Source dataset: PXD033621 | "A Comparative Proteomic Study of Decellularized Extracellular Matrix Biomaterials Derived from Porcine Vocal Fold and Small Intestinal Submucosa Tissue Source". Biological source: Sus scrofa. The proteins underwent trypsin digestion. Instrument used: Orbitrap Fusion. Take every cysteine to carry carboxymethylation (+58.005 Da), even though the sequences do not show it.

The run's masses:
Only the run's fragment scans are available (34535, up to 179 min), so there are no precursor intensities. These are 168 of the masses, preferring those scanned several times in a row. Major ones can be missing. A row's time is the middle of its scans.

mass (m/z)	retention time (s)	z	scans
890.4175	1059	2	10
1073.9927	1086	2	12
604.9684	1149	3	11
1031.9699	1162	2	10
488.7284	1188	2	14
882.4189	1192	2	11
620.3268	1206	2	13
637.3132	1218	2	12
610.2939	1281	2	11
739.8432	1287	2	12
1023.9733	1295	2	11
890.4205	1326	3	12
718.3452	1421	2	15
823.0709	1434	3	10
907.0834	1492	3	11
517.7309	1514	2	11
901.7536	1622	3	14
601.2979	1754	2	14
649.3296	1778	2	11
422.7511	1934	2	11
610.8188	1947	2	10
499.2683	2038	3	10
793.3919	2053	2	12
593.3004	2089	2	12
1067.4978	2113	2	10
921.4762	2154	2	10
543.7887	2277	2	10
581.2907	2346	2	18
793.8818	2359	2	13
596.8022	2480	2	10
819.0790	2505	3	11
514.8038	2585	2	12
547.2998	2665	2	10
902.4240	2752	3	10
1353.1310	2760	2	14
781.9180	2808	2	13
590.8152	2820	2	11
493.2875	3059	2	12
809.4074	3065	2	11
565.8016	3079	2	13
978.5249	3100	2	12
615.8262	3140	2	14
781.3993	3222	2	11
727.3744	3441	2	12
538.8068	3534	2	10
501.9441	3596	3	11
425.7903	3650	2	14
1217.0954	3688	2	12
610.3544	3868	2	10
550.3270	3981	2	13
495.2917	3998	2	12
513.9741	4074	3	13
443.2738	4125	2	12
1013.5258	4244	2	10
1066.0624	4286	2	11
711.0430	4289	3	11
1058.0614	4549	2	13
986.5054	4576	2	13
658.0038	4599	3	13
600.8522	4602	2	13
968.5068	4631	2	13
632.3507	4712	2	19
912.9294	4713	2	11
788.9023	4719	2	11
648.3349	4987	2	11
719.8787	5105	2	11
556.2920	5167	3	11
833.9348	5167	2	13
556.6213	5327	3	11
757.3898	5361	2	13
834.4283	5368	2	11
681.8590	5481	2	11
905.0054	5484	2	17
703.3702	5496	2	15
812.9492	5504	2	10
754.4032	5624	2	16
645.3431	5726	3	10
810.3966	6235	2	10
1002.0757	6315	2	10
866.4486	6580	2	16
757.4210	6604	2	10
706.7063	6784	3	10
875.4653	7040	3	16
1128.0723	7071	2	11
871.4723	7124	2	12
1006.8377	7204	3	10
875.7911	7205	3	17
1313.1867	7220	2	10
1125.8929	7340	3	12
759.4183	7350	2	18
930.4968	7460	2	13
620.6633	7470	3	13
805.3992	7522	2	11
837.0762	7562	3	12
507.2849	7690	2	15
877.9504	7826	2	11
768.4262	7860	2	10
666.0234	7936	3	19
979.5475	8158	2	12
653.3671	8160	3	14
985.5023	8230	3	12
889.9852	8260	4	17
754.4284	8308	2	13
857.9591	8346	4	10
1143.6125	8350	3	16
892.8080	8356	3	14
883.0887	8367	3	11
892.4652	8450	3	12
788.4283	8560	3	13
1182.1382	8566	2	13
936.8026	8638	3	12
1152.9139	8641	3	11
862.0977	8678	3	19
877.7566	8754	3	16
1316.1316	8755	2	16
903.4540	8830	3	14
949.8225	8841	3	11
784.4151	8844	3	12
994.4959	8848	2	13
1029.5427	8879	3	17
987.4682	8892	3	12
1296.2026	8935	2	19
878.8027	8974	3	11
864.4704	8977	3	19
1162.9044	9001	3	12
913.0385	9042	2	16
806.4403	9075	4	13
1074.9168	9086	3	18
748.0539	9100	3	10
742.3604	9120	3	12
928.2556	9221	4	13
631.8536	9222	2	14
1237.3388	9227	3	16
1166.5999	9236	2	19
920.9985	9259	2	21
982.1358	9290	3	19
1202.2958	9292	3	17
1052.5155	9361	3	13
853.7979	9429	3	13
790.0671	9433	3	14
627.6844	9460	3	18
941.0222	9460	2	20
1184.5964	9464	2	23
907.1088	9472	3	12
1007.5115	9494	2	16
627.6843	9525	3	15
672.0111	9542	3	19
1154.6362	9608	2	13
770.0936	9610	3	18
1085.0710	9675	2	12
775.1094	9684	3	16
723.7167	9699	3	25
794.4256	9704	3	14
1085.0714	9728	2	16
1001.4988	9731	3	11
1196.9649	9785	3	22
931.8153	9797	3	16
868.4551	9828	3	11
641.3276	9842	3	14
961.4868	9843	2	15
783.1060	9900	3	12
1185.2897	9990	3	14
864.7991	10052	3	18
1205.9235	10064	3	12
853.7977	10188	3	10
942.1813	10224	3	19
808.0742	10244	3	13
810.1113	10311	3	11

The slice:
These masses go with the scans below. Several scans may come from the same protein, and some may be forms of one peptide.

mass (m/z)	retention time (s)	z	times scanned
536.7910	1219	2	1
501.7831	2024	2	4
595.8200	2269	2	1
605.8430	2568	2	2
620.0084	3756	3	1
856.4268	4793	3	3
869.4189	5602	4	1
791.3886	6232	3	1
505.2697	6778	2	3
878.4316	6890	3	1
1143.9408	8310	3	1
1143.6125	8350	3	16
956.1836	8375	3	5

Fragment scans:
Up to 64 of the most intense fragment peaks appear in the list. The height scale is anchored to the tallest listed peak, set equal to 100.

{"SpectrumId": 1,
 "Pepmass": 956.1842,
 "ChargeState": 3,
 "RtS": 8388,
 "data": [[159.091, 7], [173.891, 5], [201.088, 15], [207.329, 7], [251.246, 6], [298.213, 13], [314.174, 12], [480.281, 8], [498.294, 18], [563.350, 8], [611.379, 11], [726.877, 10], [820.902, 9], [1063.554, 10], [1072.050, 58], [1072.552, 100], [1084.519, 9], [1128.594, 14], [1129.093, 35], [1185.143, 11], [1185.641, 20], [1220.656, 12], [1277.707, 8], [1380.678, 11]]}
Plausible peptides:
1. EALLALLPALSVSAHQSYAEWLQEVK (confidence 90%)
From: Ribosome-binding protein 1 (A0A8D0NW26)
Fragment assignments:
y(11)	1380.678
y(19)^2	1072.050
y(20)^2 +L	1128.594
y(21)^2 +L	1185.143
y(22)^2 +A	1220.656
b(2) +EA	201.088
b(3) +L	314.174
b(5) +LA	498.294
b(6) +L	611.379
b(5)-H2O	480.281
int ALL	298.213
immonium W	159.091
y(19)^2 M+1	1072.552
y(20)^2 M+1	1129.093
y(21)^2 M+1	1185.641

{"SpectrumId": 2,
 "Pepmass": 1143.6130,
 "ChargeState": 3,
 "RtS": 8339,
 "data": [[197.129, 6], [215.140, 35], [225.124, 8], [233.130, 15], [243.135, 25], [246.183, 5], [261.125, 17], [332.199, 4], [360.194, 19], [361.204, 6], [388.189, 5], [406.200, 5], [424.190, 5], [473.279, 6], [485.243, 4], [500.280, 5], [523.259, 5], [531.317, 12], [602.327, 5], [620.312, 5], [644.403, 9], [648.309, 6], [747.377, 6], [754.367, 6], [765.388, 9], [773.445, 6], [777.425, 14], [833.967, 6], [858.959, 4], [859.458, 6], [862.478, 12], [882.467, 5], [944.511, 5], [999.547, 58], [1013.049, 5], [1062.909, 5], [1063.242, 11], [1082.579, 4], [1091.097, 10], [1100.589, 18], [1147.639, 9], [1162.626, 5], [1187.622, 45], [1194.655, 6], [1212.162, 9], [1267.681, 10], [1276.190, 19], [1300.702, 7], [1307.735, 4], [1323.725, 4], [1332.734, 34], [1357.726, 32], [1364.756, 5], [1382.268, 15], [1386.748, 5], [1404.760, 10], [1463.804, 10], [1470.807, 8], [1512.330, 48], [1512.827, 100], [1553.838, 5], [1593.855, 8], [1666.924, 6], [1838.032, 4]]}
Plausible peptides:
1. EIYPYVIQELRPTLNELGISTPEELGLDKV (confidence 99%)
From: Cytochrome c oxidase subunit 5A, mitochondrial (COX5A, A0A4X1TPC0)
Fragment assignments:
y(2) +KV	246.183
y(5) +GLD	531.317
y(6) +L	644.403
y(7) +E	773.445
y(9) +PE	999.547
y(10) +T	1100.589
y(11) +S	1187.622
y(12) +I	1300.702
y(13) +G	1357.726
y(14) +L	1470.807
y(19)^2	1013.049
y(20)^2 +R	1091.097
y(21)^2 +L	1147.639
y(22)^2 +E	1212.162
y(23)^2 +Q	1276.190
y(24)^2 +I	1332.734
y(25)^2 +V	1382.268
y(26)^2 +Y	1463.804
y(27)^2 +P	1512.330
y(28)^2 +Y	1593.855
y(28)^3	1062.909
b(2) +EI	243.135
b(3) +Y	406.200
b(6) +PYV	765.388
b(11)	1404.760
y(10)-H2O	1082.579
y(23)-NH3^2	1267.681
y(24)-H2O^2	1323.725
b(2)-H2O	225.124
b(3)-H2O	388.189
b(4)-H2O	485.243
b(5)-H2O	648.309
b(6)-H2O	747.377
b(11)-H2O	1386.748
a(2)	215.140
int YP-CO	233.130
int YP	261.125
int PYV	360.194
int YPY	424.190
int PYVI	473.279
int YPYV	523.259
y(28)^3 M+1	1063.242
y(27)^2 M+1	1512.827

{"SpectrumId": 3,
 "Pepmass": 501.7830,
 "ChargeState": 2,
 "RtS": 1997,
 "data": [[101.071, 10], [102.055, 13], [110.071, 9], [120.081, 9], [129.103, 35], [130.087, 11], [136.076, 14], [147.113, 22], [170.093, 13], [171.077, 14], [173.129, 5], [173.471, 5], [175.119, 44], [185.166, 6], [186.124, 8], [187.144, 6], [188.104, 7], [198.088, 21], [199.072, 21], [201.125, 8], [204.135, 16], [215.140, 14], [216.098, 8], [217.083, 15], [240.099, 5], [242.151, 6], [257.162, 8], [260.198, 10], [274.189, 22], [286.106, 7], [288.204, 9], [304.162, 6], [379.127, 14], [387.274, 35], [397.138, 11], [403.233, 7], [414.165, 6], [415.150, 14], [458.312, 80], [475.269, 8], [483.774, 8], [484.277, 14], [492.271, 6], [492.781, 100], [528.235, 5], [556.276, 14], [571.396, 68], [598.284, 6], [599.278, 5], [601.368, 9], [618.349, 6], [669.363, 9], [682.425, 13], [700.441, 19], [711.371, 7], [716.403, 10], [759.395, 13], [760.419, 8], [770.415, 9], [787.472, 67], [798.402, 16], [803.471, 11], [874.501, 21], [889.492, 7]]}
Plausible peptides:
1. QSSELALVR (confidence 99%)
From: Ribosome-binding protein 1 (A0A8D0NW26)
Fragment assignments:
y(1) +R	175.119
y(2) +V	274.189
y(3) +L	387.274
y(4) +A	458.312
y(5) +L	571.396
y(6) +E	700.441
y(7) +S	787.472
y(8) +S	874.501
b(2) +QS	216.098
y(2)-NH3	257.162
y(6)-H2O	682.425
b(2)-H2O	198.088
b(2)-NH3	199.072
b(3)-NH3	286.106
b(4)-H2O	414.165
b(4)-NH3	415.150
b(5)-NH3	528.235
b(6)-H2O	598.284
b(7)-H2O	711.371
a(1)	101.071
a(2)	188.104
p-H2O^2	492.781
int SE	217.083
immonium E	102.055

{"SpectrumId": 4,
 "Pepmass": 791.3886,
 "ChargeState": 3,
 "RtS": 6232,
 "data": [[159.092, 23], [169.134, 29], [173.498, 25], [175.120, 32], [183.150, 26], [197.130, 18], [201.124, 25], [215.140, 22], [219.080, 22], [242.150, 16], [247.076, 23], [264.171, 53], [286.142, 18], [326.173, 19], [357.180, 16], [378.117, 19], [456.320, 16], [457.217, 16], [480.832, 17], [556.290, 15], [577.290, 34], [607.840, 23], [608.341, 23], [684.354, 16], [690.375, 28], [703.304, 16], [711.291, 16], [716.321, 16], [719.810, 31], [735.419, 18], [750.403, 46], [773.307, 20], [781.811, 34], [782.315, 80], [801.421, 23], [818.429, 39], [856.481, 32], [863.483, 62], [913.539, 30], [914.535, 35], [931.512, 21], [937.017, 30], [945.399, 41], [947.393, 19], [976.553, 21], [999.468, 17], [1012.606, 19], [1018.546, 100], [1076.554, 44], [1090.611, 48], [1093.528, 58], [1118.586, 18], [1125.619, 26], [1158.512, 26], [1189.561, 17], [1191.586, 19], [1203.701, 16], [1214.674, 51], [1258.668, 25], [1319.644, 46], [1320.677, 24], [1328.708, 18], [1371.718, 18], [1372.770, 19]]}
Plausible peptides:
1. WWQSQNDVNPVSLQLDLDSK (confidence 99%)
From: Laminin subunit beta-3 (A0A4X1THV0)
Fragment assignments:
y(5)	577.290
y(6) +L	690.375
y(7) +Q	818.429
y(8) +L	931.512
y(9) +S	1018.546
y(11) +PV	1214.674
y(11)^2	607.840
y(12) +N	1328.708
y(19)^2	1093.528
b(5)	716.321
b(7) +ND	945.399
b(9) +VN	1158.512
y(7)-NH3	801.421
int QLD	357.180
immonium W	159.092
y(11)^2 M+1	608.341

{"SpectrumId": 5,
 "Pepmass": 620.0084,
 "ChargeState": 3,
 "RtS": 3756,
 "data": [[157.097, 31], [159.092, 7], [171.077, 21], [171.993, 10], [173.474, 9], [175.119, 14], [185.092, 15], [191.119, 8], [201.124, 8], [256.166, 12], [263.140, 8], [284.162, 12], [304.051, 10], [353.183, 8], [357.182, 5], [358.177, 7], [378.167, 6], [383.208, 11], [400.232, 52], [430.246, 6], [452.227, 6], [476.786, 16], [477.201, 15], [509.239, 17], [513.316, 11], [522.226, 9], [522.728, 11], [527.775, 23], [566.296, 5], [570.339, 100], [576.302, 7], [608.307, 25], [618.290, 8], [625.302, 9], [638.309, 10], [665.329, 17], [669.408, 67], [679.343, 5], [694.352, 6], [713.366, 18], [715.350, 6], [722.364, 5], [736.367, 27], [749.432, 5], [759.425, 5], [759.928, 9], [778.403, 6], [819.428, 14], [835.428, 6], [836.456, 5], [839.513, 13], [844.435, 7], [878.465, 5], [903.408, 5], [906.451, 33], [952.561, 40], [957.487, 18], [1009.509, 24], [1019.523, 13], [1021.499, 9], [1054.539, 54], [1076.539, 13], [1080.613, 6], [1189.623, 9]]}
Plausible peptides:
1. GLP[+15.9949]GPP[+15.9949]GAVGAP[+15.9949]GIVGIPQR (confidence 65%)
From: Collagen type IV alpha 2 chain (COL4A2, A0A8D0V5T4), if the peptide is right
Fragment assignments:
y(1) +R	175.119
y(3) +PQ	400.232
y(4) +I	513.316
y(5) +G	570.339
y(6) +V	669.408
y(8) +GI	839.513
y(9) +P[+15.9949]	952.561
y(9)^2	476.786
y(11) +GA	1080.613
y(16)^2	759.425
b(3) +GLP[+15.9949]	284.162
b(7)	608.307
b(8) +A	679.343
b(9) +V	778.403
b(10) +G	835.428
b(12) +AP[+15.9949]	1019.523
b(13) +G	1076.539
b(14) +I	1189.623
y(3)-NH3	383.208
a(3)	256.166
int VG	157.097
int P[+15.9949]G	171.077
int AP[+15.9949]	185.092
int P[+15.9949]GPP[+15.9949]GA	509.239
y(16)^2 M+1	759.928

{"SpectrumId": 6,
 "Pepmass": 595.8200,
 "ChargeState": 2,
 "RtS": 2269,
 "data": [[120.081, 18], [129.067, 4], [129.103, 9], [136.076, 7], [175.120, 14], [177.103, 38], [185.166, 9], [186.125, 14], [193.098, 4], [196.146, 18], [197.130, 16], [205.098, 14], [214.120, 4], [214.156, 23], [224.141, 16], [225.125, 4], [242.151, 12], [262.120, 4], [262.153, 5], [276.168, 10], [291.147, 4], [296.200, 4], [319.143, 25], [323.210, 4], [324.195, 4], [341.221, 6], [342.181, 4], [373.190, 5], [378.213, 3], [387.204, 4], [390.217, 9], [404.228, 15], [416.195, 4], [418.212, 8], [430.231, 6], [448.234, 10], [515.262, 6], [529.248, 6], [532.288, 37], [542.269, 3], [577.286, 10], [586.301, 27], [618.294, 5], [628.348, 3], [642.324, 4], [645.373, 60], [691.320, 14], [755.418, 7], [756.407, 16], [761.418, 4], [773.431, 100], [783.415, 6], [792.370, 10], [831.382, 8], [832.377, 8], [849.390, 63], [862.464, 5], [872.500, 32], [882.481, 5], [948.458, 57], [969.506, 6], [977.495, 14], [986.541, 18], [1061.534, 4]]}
Plausible peptides:
1. GFNVQLQQTR (confidence 99%)
From: Laminin subunit beta-3 (A0A4X1THV0)
Fragment assignments:
y(1) +R	175.120
y(2) +T	276.168
y(3) +Q	404.228
y(4) +Q	532.288
y(5) +L	645.373
y(6) +Q	773.431
y(7) +V	872.500
y(8) +N	986.541
b(2) +GF	205.098
b(3) +N	319.143
b(4) +V	418.212
y(3)-NH3	387.204
y(4)-NH3	515.262
y(5)-NH3	628.348
y(6)-H2O	755.418
y(6)-NH3	756.407
y(6)-H2O^2	378.213
b(5)-NH3	529.248
b(6)-NH3	642.324
a(2)	177.103
a(3)	291.147
a(4)	390.217
int NV-CO	186.125
int NV	214.120
int QL-CO	214.156
int QL	242.151
int FN	262.120
int VQL	341.221
int NVQ	342.181
immonium F	120.081

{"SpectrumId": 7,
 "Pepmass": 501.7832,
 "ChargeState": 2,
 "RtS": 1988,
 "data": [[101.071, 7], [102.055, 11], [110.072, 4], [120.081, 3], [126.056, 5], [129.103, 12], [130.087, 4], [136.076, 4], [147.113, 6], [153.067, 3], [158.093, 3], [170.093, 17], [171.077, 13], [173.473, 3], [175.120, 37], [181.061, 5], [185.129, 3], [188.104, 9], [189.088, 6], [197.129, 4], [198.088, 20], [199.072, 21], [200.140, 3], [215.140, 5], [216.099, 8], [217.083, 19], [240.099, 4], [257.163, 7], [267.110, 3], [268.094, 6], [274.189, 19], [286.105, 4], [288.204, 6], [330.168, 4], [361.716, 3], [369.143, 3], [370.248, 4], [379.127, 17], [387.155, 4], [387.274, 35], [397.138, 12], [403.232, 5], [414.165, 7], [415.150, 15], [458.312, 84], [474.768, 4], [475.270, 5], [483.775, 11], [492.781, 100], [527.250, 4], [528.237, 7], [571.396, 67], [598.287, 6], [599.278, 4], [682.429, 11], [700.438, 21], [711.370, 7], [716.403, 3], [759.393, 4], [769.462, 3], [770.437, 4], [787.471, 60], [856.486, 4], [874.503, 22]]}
The same precursor as scan 3 and at about the same time. Shared peaks include that scan's y(1), y(2), y(3), y(4), y(5), y(6), y(7) and y(8).
Plausible peptides:
1. QSSELALVR (confidence 99%)
From: Ribosome-binding protein 1 (A0A8D0NW26)
Fragment assignments:
y(1) +R	175.120
y(2) +V	274.189
y(3) +L	387.274
y(4) +A	458.312
y(5) +L	571.396
y(6) +E	700.438
y(7) +S	787.471
y(8) +S	874.503
b(2) +QS	216.099
y(1)-NH3	158.093
y(2)-NH3	257.163
y(3)-NH3	370.248
y(6)-H2O	682.429
y(7)-H2O	769.462
y(7)-NH3	770.437
y(8)-H2O	856.486
b(2)-H2O	198.088
b(2)-NH3	199.072
b(3)-NH3	286.105
b(4)-H2O	414.165
b(4)-NH3	415.150
b(5)-H2O	527.250
b(5)-NH3	528.237
b(6)-H2O	598.287
b(7)-H2O	711.370
a(1)	101.071
a(2)	188.104
p-H2O^2	492.781
int LA	185.129
int SE-CO	189.088
int SE	217.083
int SEL	330.168
immonium E	102.055

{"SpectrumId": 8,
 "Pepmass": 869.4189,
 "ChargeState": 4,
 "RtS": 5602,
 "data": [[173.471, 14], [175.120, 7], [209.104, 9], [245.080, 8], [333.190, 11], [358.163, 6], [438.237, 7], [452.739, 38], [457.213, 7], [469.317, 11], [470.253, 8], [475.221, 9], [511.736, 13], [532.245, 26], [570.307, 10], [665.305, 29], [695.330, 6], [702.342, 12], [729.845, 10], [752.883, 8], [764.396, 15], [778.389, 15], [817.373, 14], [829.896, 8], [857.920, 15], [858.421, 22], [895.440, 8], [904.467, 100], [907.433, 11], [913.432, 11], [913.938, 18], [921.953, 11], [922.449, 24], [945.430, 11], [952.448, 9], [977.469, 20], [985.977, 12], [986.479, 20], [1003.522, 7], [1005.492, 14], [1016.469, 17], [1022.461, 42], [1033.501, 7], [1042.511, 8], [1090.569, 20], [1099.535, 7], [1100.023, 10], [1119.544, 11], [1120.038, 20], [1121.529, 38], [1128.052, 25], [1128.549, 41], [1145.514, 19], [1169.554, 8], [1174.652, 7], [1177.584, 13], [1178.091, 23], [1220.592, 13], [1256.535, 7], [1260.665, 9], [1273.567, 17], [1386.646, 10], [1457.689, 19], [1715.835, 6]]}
Plausible peptides:
1. AHAAEGQLEDVVGNLQQGTVALQEAQDTMHGTR (confidence 99%)
From: Laminin subunit beta-3 (A0A4X1THV0)
Fragment assignments:
y(1) +R	175.120
y(3) +GT	333.190
y(4) +H	470.253
y(6) +TM	702.342
y(7) +D	817.373
y(8) +Q	945.430
y(9) +A	1016.469
y(10) +E	1145.514
y(11) +Q	1273.567
y(12) +L	1386.646
y(13) +A	1457.689
y(16)^2 +GTV	857.920
y(17)^2 +Q	921.953
y(18)^2 +Q	985.977
y(19)^2 +L	1042.511
y(20)^2 +N	1099.535
y(21)^2 +G	1128.052
y(22)^2 +V	1177.584
b(2) +AH	209.104
b(7)	665.305
b(8) +L	778.389
b(9) +E	907.433
b(10) +D	1022.461
b(10)^2	511.736
b(11) +V	1121.529
b(12) +V	1220.592
b(15)^2 +GNL	752.883
y(11)-NH3	1256.535
y(17)-NH3^2	913.432
y(18)-NH3^2	977.469
y(19)-H2O^2	1033.501
y(21)-NH3^2	1119.544
int ED	245.080
int LED	358.163
y(16)^2 M+1	858.421
y(17)-NH3^2 M+1	913.938
y(18)^2 M+1	986.479
y(21)-NH3^2 M+1	1120.038
y(21)^2 M+1	1128.549
y(22)^2 M+1	1178.091

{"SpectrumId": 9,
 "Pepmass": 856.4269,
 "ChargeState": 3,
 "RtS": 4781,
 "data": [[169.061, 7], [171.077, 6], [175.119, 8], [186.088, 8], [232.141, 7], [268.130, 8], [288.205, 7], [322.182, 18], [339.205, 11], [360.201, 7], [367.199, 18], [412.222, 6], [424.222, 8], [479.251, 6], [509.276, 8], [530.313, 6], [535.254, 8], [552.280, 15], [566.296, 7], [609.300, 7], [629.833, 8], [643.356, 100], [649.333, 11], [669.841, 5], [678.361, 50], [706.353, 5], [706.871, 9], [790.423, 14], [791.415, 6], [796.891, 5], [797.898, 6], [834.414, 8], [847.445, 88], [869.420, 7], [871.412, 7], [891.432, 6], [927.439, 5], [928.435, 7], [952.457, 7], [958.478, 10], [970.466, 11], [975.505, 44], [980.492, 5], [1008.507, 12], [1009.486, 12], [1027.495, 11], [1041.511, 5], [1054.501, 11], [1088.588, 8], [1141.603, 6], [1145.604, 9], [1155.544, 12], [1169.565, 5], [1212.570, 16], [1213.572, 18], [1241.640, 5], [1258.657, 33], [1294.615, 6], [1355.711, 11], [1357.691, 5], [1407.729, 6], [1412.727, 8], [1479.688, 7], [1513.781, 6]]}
Plausible peptides:
1. GQP[+15.9949]GPVGPQGYTGPP[+15.9949]GLQGFP[+15.9949]GLQGR (confidence 70%)
From: Collagen type IV alpha 2 chain (COL4A2, A0A8D0V5T4), if the peptide is right
Fragment assignments:
y(1) +R	175.119
y(2) +G	232.141
y(3) +Q	360.201
y(6) +P[+15.9949]GL	643.356
y(6)^2	322.182
y(7) +F	790.423
y(8) +G	847.445
y(8)^2	424.222
y(9) +Q	975.505
y(10) +L	1088.588
y(11) +G	1145.604
y(12) +P[+15.9949]	1258.657
y(12)^2	629.833
y(13) +P	1355.711
y(13)^2	678.361
y(14) +G	1412.727
y(14)^2	706.871
y(15) +T	1513.781
y(20)^2	1008.507
b(2) +GQ	186.088
b(6)	552.280
b(7) +G	609.300
b(8) +P	706.353
b(9) +Q	834.414
b(10) +G	891.432
b(11) +Y	1054.501
b(12) +T	1155.544
b(13) +G	1212.570
b(16) +PP[+15.9949]G	1479.688
y(9)-NH3	958.478
y(12)-NH3	1241.640
y(13)-NH3^2	669.841
b(2)-NH3	169.061
b(6)-NH3	535.254
int P[+15.9949]G	171.077
int P[+15.9949]GP	268.130
int P[+15.9949]GPV	367.199
int P[+15.9949]GLQ	412.222
int PP[+15.9949]GLQ	509.276
int PP[+15.9949]GLQG	566.296
b(13) M+1	1213.572

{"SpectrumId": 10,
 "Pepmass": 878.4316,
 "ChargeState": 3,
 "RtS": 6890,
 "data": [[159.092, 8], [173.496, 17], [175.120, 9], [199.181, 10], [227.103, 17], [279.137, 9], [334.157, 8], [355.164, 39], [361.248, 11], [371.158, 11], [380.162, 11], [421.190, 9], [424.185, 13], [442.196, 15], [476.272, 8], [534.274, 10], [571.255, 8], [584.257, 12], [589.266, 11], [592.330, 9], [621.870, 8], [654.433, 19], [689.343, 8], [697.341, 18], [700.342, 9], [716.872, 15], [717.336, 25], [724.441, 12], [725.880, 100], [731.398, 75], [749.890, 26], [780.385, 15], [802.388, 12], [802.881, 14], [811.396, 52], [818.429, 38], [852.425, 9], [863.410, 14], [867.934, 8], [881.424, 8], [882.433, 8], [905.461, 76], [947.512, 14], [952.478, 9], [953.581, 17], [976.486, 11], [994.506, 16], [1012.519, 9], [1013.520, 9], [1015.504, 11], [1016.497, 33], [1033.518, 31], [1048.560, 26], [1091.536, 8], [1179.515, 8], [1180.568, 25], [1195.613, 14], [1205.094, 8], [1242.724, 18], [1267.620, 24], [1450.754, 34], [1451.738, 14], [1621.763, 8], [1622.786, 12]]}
Plausible peptides:
1. YSFWLTTIPEQSFQSSPSADTLK (confidence 99%)
From: Collagen type IV alpha 2 chain (COL4A2, A0A8D0V5T4)
Fragment assignments:
y(3) +TLK	361.248
y(4) +D	476.272
y(7) +PSA	731.398
y(8) +S	818.429
y(9) +S	905.461
y(10) +Q	1033.518
y(12) +SF	1267.620
y(15) +PEQ	1621.763
y(15)^2	811.396
y(16)^2 +I	867.934
b(4)	584.257
b(5) +L	697.341
b(8) +TTI	1012.519
y(10)-H2O	1015.504
y(10)-NH3	1016.497
y(13)-H2O^2	689.343
y(15)-H2O^2	802.388
y(15)-NH3^2	802.881
b(3)-H2O	380.162
b(6)-H2O	780.385
b(7)-H2O	881.424
b(8)-H2O	994.506
int PE	227.103
int FW	334.157
int PEQ	355.164
int PSAD	371.158
int SFW	421.190
int PEQS	442.196
int SFWL	534.274
int PEQSF	589.266
immonium W	159.092
b(7)-H2O M+1	882.433
b(8) M+1	1013.520

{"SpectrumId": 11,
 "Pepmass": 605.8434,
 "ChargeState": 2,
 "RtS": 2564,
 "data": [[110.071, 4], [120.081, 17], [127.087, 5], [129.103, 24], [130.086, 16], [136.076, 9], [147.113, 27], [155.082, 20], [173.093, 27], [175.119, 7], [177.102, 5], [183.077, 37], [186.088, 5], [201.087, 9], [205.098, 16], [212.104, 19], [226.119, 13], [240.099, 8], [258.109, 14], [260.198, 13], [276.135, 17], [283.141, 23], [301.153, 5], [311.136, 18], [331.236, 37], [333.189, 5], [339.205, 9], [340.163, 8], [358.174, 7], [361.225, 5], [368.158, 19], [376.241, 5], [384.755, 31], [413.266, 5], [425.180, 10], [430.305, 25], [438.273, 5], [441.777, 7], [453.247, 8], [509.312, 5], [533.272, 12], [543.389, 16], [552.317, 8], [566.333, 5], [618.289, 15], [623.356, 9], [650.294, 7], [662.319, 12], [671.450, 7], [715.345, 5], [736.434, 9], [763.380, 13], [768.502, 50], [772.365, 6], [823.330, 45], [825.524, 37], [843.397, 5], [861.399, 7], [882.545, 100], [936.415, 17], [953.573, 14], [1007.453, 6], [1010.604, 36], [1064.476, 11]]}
Plausible peptides:
1. EAGAGGPQLVALK (confidence 99%)
From: Laminin subunit beta-3 (A0A4X1THV0)
Fragment assignments:
y(1) +K	147.113
y(2) +L	260.198
y(3) +A	331.236
y(4) +V	430.305
y(5) +L	543.389
y(6) +Q	671.450
y(7) +P	768.502
y(7)^2	384.755
y(8) +G	825.524
y(8)^2	413.266
y(9) +G	882.545
y(9)^2	441.777
y(11) +GA	1010.604
b(2) +EA	201.087
b(3) +G	258.109
y(1)-H2O	129.103
y(1)-NH3	130.086
y(7)-NH3^2	376.241
b(2)-H2O	183.077
b(3)-H2O	240.099
b(4)-H2O	311.136
b(5)-H2O	368.158
b(6)-H2O	425.180
b(8)-H2O	650.294
b(9)-H2O	763.380
a(2)	173.093
int GP-CO	127.087
int GP	155.082
int GAG	186.088
int GGP	212.104
int PQ	226.119
int GPQ	283.141
int PQL	339.205
int GGPQ	340.163
int PQLV	438.273
int PQLVA	509.312

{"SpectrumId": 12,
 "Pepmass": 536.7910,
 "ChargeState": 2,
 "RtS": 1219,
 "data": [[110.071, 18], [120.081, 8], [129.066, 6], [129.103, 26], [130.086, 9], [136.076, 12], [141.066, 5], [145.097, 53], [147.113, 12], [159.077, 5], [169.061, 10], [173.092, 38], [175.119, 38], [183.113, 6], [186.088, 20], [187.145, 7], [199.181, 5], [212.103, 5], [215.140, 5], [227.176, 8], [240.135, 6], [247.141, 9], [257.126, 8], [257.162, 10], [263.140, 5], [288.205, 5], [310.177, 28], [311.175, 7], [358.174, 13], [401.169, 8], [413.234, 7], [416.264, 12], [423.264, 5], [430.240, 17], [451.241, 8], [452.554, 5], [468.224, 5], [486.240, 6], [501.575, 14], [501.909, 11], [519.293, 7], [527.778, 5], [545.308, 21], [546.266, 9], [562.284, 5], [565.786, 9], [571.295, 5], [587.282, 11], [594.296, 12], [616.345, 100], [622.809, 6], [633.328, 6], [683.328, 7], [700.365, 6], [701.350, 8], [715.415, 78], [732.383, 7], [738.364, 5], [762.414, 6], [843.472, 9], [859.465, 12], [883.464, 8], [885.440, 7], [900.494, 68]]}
Plausible peptides:
1. TAGQVAEQLR (confidence 99%)
From: Laminin subunit beta-3 (A0A4X1THV0)
Fragment assignments:
y(1) +R	175.119
y(2) +L	288.205
y(3) +Q	416.264
y(4) +E	545.308
y(5) +A	616.345
y(6) +V	715.415
y(7) +Q	843.472
y(8) +G	900.494
b(2) +TA	173.092
b(4) +GQ	358.174
y(7)-H2O^2	413.234
y(8)-NH3	883.464
b(3)-H2O	212.103
a(2)	145.097
int AG	129.066
int GQ	186.088
int AGQ	257.126

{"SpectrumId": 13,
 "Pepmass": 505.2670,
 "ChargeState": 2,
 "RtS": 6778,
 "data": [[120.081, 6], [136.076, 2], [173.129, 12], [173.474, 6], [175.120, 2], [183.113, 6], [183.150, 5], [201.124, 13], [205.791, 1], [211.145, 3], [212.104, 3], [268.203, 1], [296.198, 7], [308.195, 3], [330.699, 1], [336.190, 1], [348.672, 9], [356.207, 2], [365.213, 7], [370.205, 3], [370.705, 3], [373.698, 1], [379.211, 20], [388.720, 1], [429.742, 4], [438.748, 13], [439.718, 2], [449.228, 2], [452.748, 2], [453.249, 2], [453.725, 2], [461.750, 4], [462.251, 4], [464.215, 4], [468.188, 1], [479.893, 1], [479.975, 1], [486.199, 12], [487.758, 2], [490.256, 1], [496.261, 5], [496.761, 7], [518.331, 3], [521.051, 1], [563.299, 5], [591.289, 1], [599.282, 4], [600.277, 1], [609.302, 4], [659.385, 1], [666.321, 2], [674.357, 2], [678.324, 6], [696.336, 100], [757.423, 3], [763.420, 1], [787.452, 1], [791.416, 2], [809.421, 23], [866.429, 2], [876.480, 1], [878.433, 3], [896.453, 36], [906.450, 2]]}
Plausible peptides:
1. ISLSFSSP[+15.9949]R (confidence 70%)
From: IF rod domain-containing protein (A0A8D1QZ19), if the peptide is right
Fragment assignments:
y(1) +R	175.120
y(5)	609.302
y(6) +S	696.336
y(6)^2	348.672
y(7) +L	809.421
y(8) +S	896.453
b(2) +IS	201.124
y(5)-H2O	591.289
y(6)-H2O	678.324
y(7)-H2O	791.416
b(2)-H2O	183.113
b(3)-H2O	296.198
a(2)	173.129
p-NH3^2	496.761
immonium F	120.081

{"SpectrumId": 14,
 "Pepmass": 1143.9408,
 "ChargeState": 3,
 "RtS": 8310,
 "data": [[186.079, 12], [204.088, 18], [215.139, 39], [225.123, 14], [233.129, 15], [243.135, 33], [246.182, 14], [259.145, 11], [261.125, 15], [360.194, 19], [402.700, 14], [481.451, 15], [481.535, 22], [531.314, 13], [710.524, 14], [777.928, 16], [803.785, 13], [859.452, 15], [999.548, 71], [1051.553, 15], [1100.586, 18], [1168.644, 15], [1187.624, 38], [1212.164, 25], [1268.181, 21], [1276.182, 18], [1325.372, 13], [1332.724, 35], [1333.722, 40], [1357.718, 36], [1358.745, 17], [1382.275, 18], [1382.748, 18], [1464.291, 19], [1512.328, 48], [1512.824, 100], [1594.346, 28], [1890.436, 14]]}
Plausible peptides:
1. EIYPYVIQELRPTLNELGISTPEELGLDKV isolated at M+1 (confidence 50%)
2. EIYPYVIQ[+0.9840]ELRPTLNELGISTPEELGLDKV (confidence 5%)
A deamidated peptide is hard to tell from a heavier isotope of the unmodified one.
From: Cytochrome c oxidase subunit 5A, mitochondrial (COX5A, A0A4X1TPC0), if the peptide is right
Fragment assignments (first sequence):
y(2) +KV	246.182
y(5) +GLD	531.314
y(9)	999.548
y(10) +T	1100.586
y(11) +S	1187.624
y(13) +GI	1357.718
y(22)^2	1212.164
y(23)^2 +Q	1276.182
y(24)^2 +I	1332.724
y(25)^2 +V	1382.275
y(27)^2 +PY	1512.328
b(2) +EI	243.135
b(2)-H2O	225.123
a(2)	215.139
int YP-CO	233.129
int YP	261.125
int PYV	360.194
y(27)^2 M+1	1512.824

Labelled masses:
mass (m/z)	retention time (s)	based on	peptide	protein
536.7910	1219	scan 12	TAGQVAEQLR	Laminin subunit beta-3 (A0A4X1THV0)
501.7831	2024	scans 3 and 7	QSSELALVR	Ribosome-binding protein 1 (A0A8D0NW26)
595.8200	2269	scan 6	GFNVQLQQTR	Laminin subunit beta-3 (A0A4X1THV0)
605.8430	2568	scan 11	EAGAGGPQLVALK	Laminin subunit beta-3 (A0A4X1THV0)
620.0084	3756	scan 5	GLP[+15.9949]GPP[+15.9949]GAVGAP[+15.9949]GIVGIPQR (uncertain)	COL4A2, if the peptide is right
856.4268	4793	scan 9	GQP[+15.9949]GPVGPQGYTGPP[+15.9949]GLQGFP[+15.9949]GLQGR (uncertain)	COL4A2, if the peptide is right
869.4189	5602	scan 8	AHAAEGQLEDVVGNLQQGTVALQEAQDTMHGTR	Laminin subunit beta-3 (A0A4X1THV0)
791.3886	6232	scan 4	WWQSQNDVNPVSLQLDLDSK	Laminin subunit beta-3 (A0A4X1THV0)
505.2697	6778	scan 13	ISLSFSSP[+15.9949]R (uncertain)	IF rod domain-containing protein (A0A8D1QZ19), if the peptide is right
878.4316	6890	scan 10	YSFWLTTIPEQSFQSSPSADTLK	COL4A2
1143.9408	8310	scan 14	EIYPYVIQELRPTLNELGISTPEELGLDKV isolated at M+1 (uncertain)	COX5A, if the peptide is right
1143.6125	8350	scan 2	EIYPYVIQELRPTLNELGISTPEELGLDKV	COX5A
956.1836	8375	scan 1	EALLALLPALSVSAHQSYAEWLQEVK	Ribosome-binding protein 1 (A0A8D0NW26)

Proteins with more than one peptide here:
- Scans 1, 3 and 7: 2 peptides of Ribosome-binding protein 1 (A0A8D0NW26). These scans cover residues 1194-1219 and 1375-1383 of its 1566 residues.
- Scans 4, 6, 8, 11 and 12: 5 peptides of Laminin subunit beta-3 (A0A4X1THV0). These scans cover residues 94-113, 760-772, 832-851 and 974-1006 of its 1173 residues.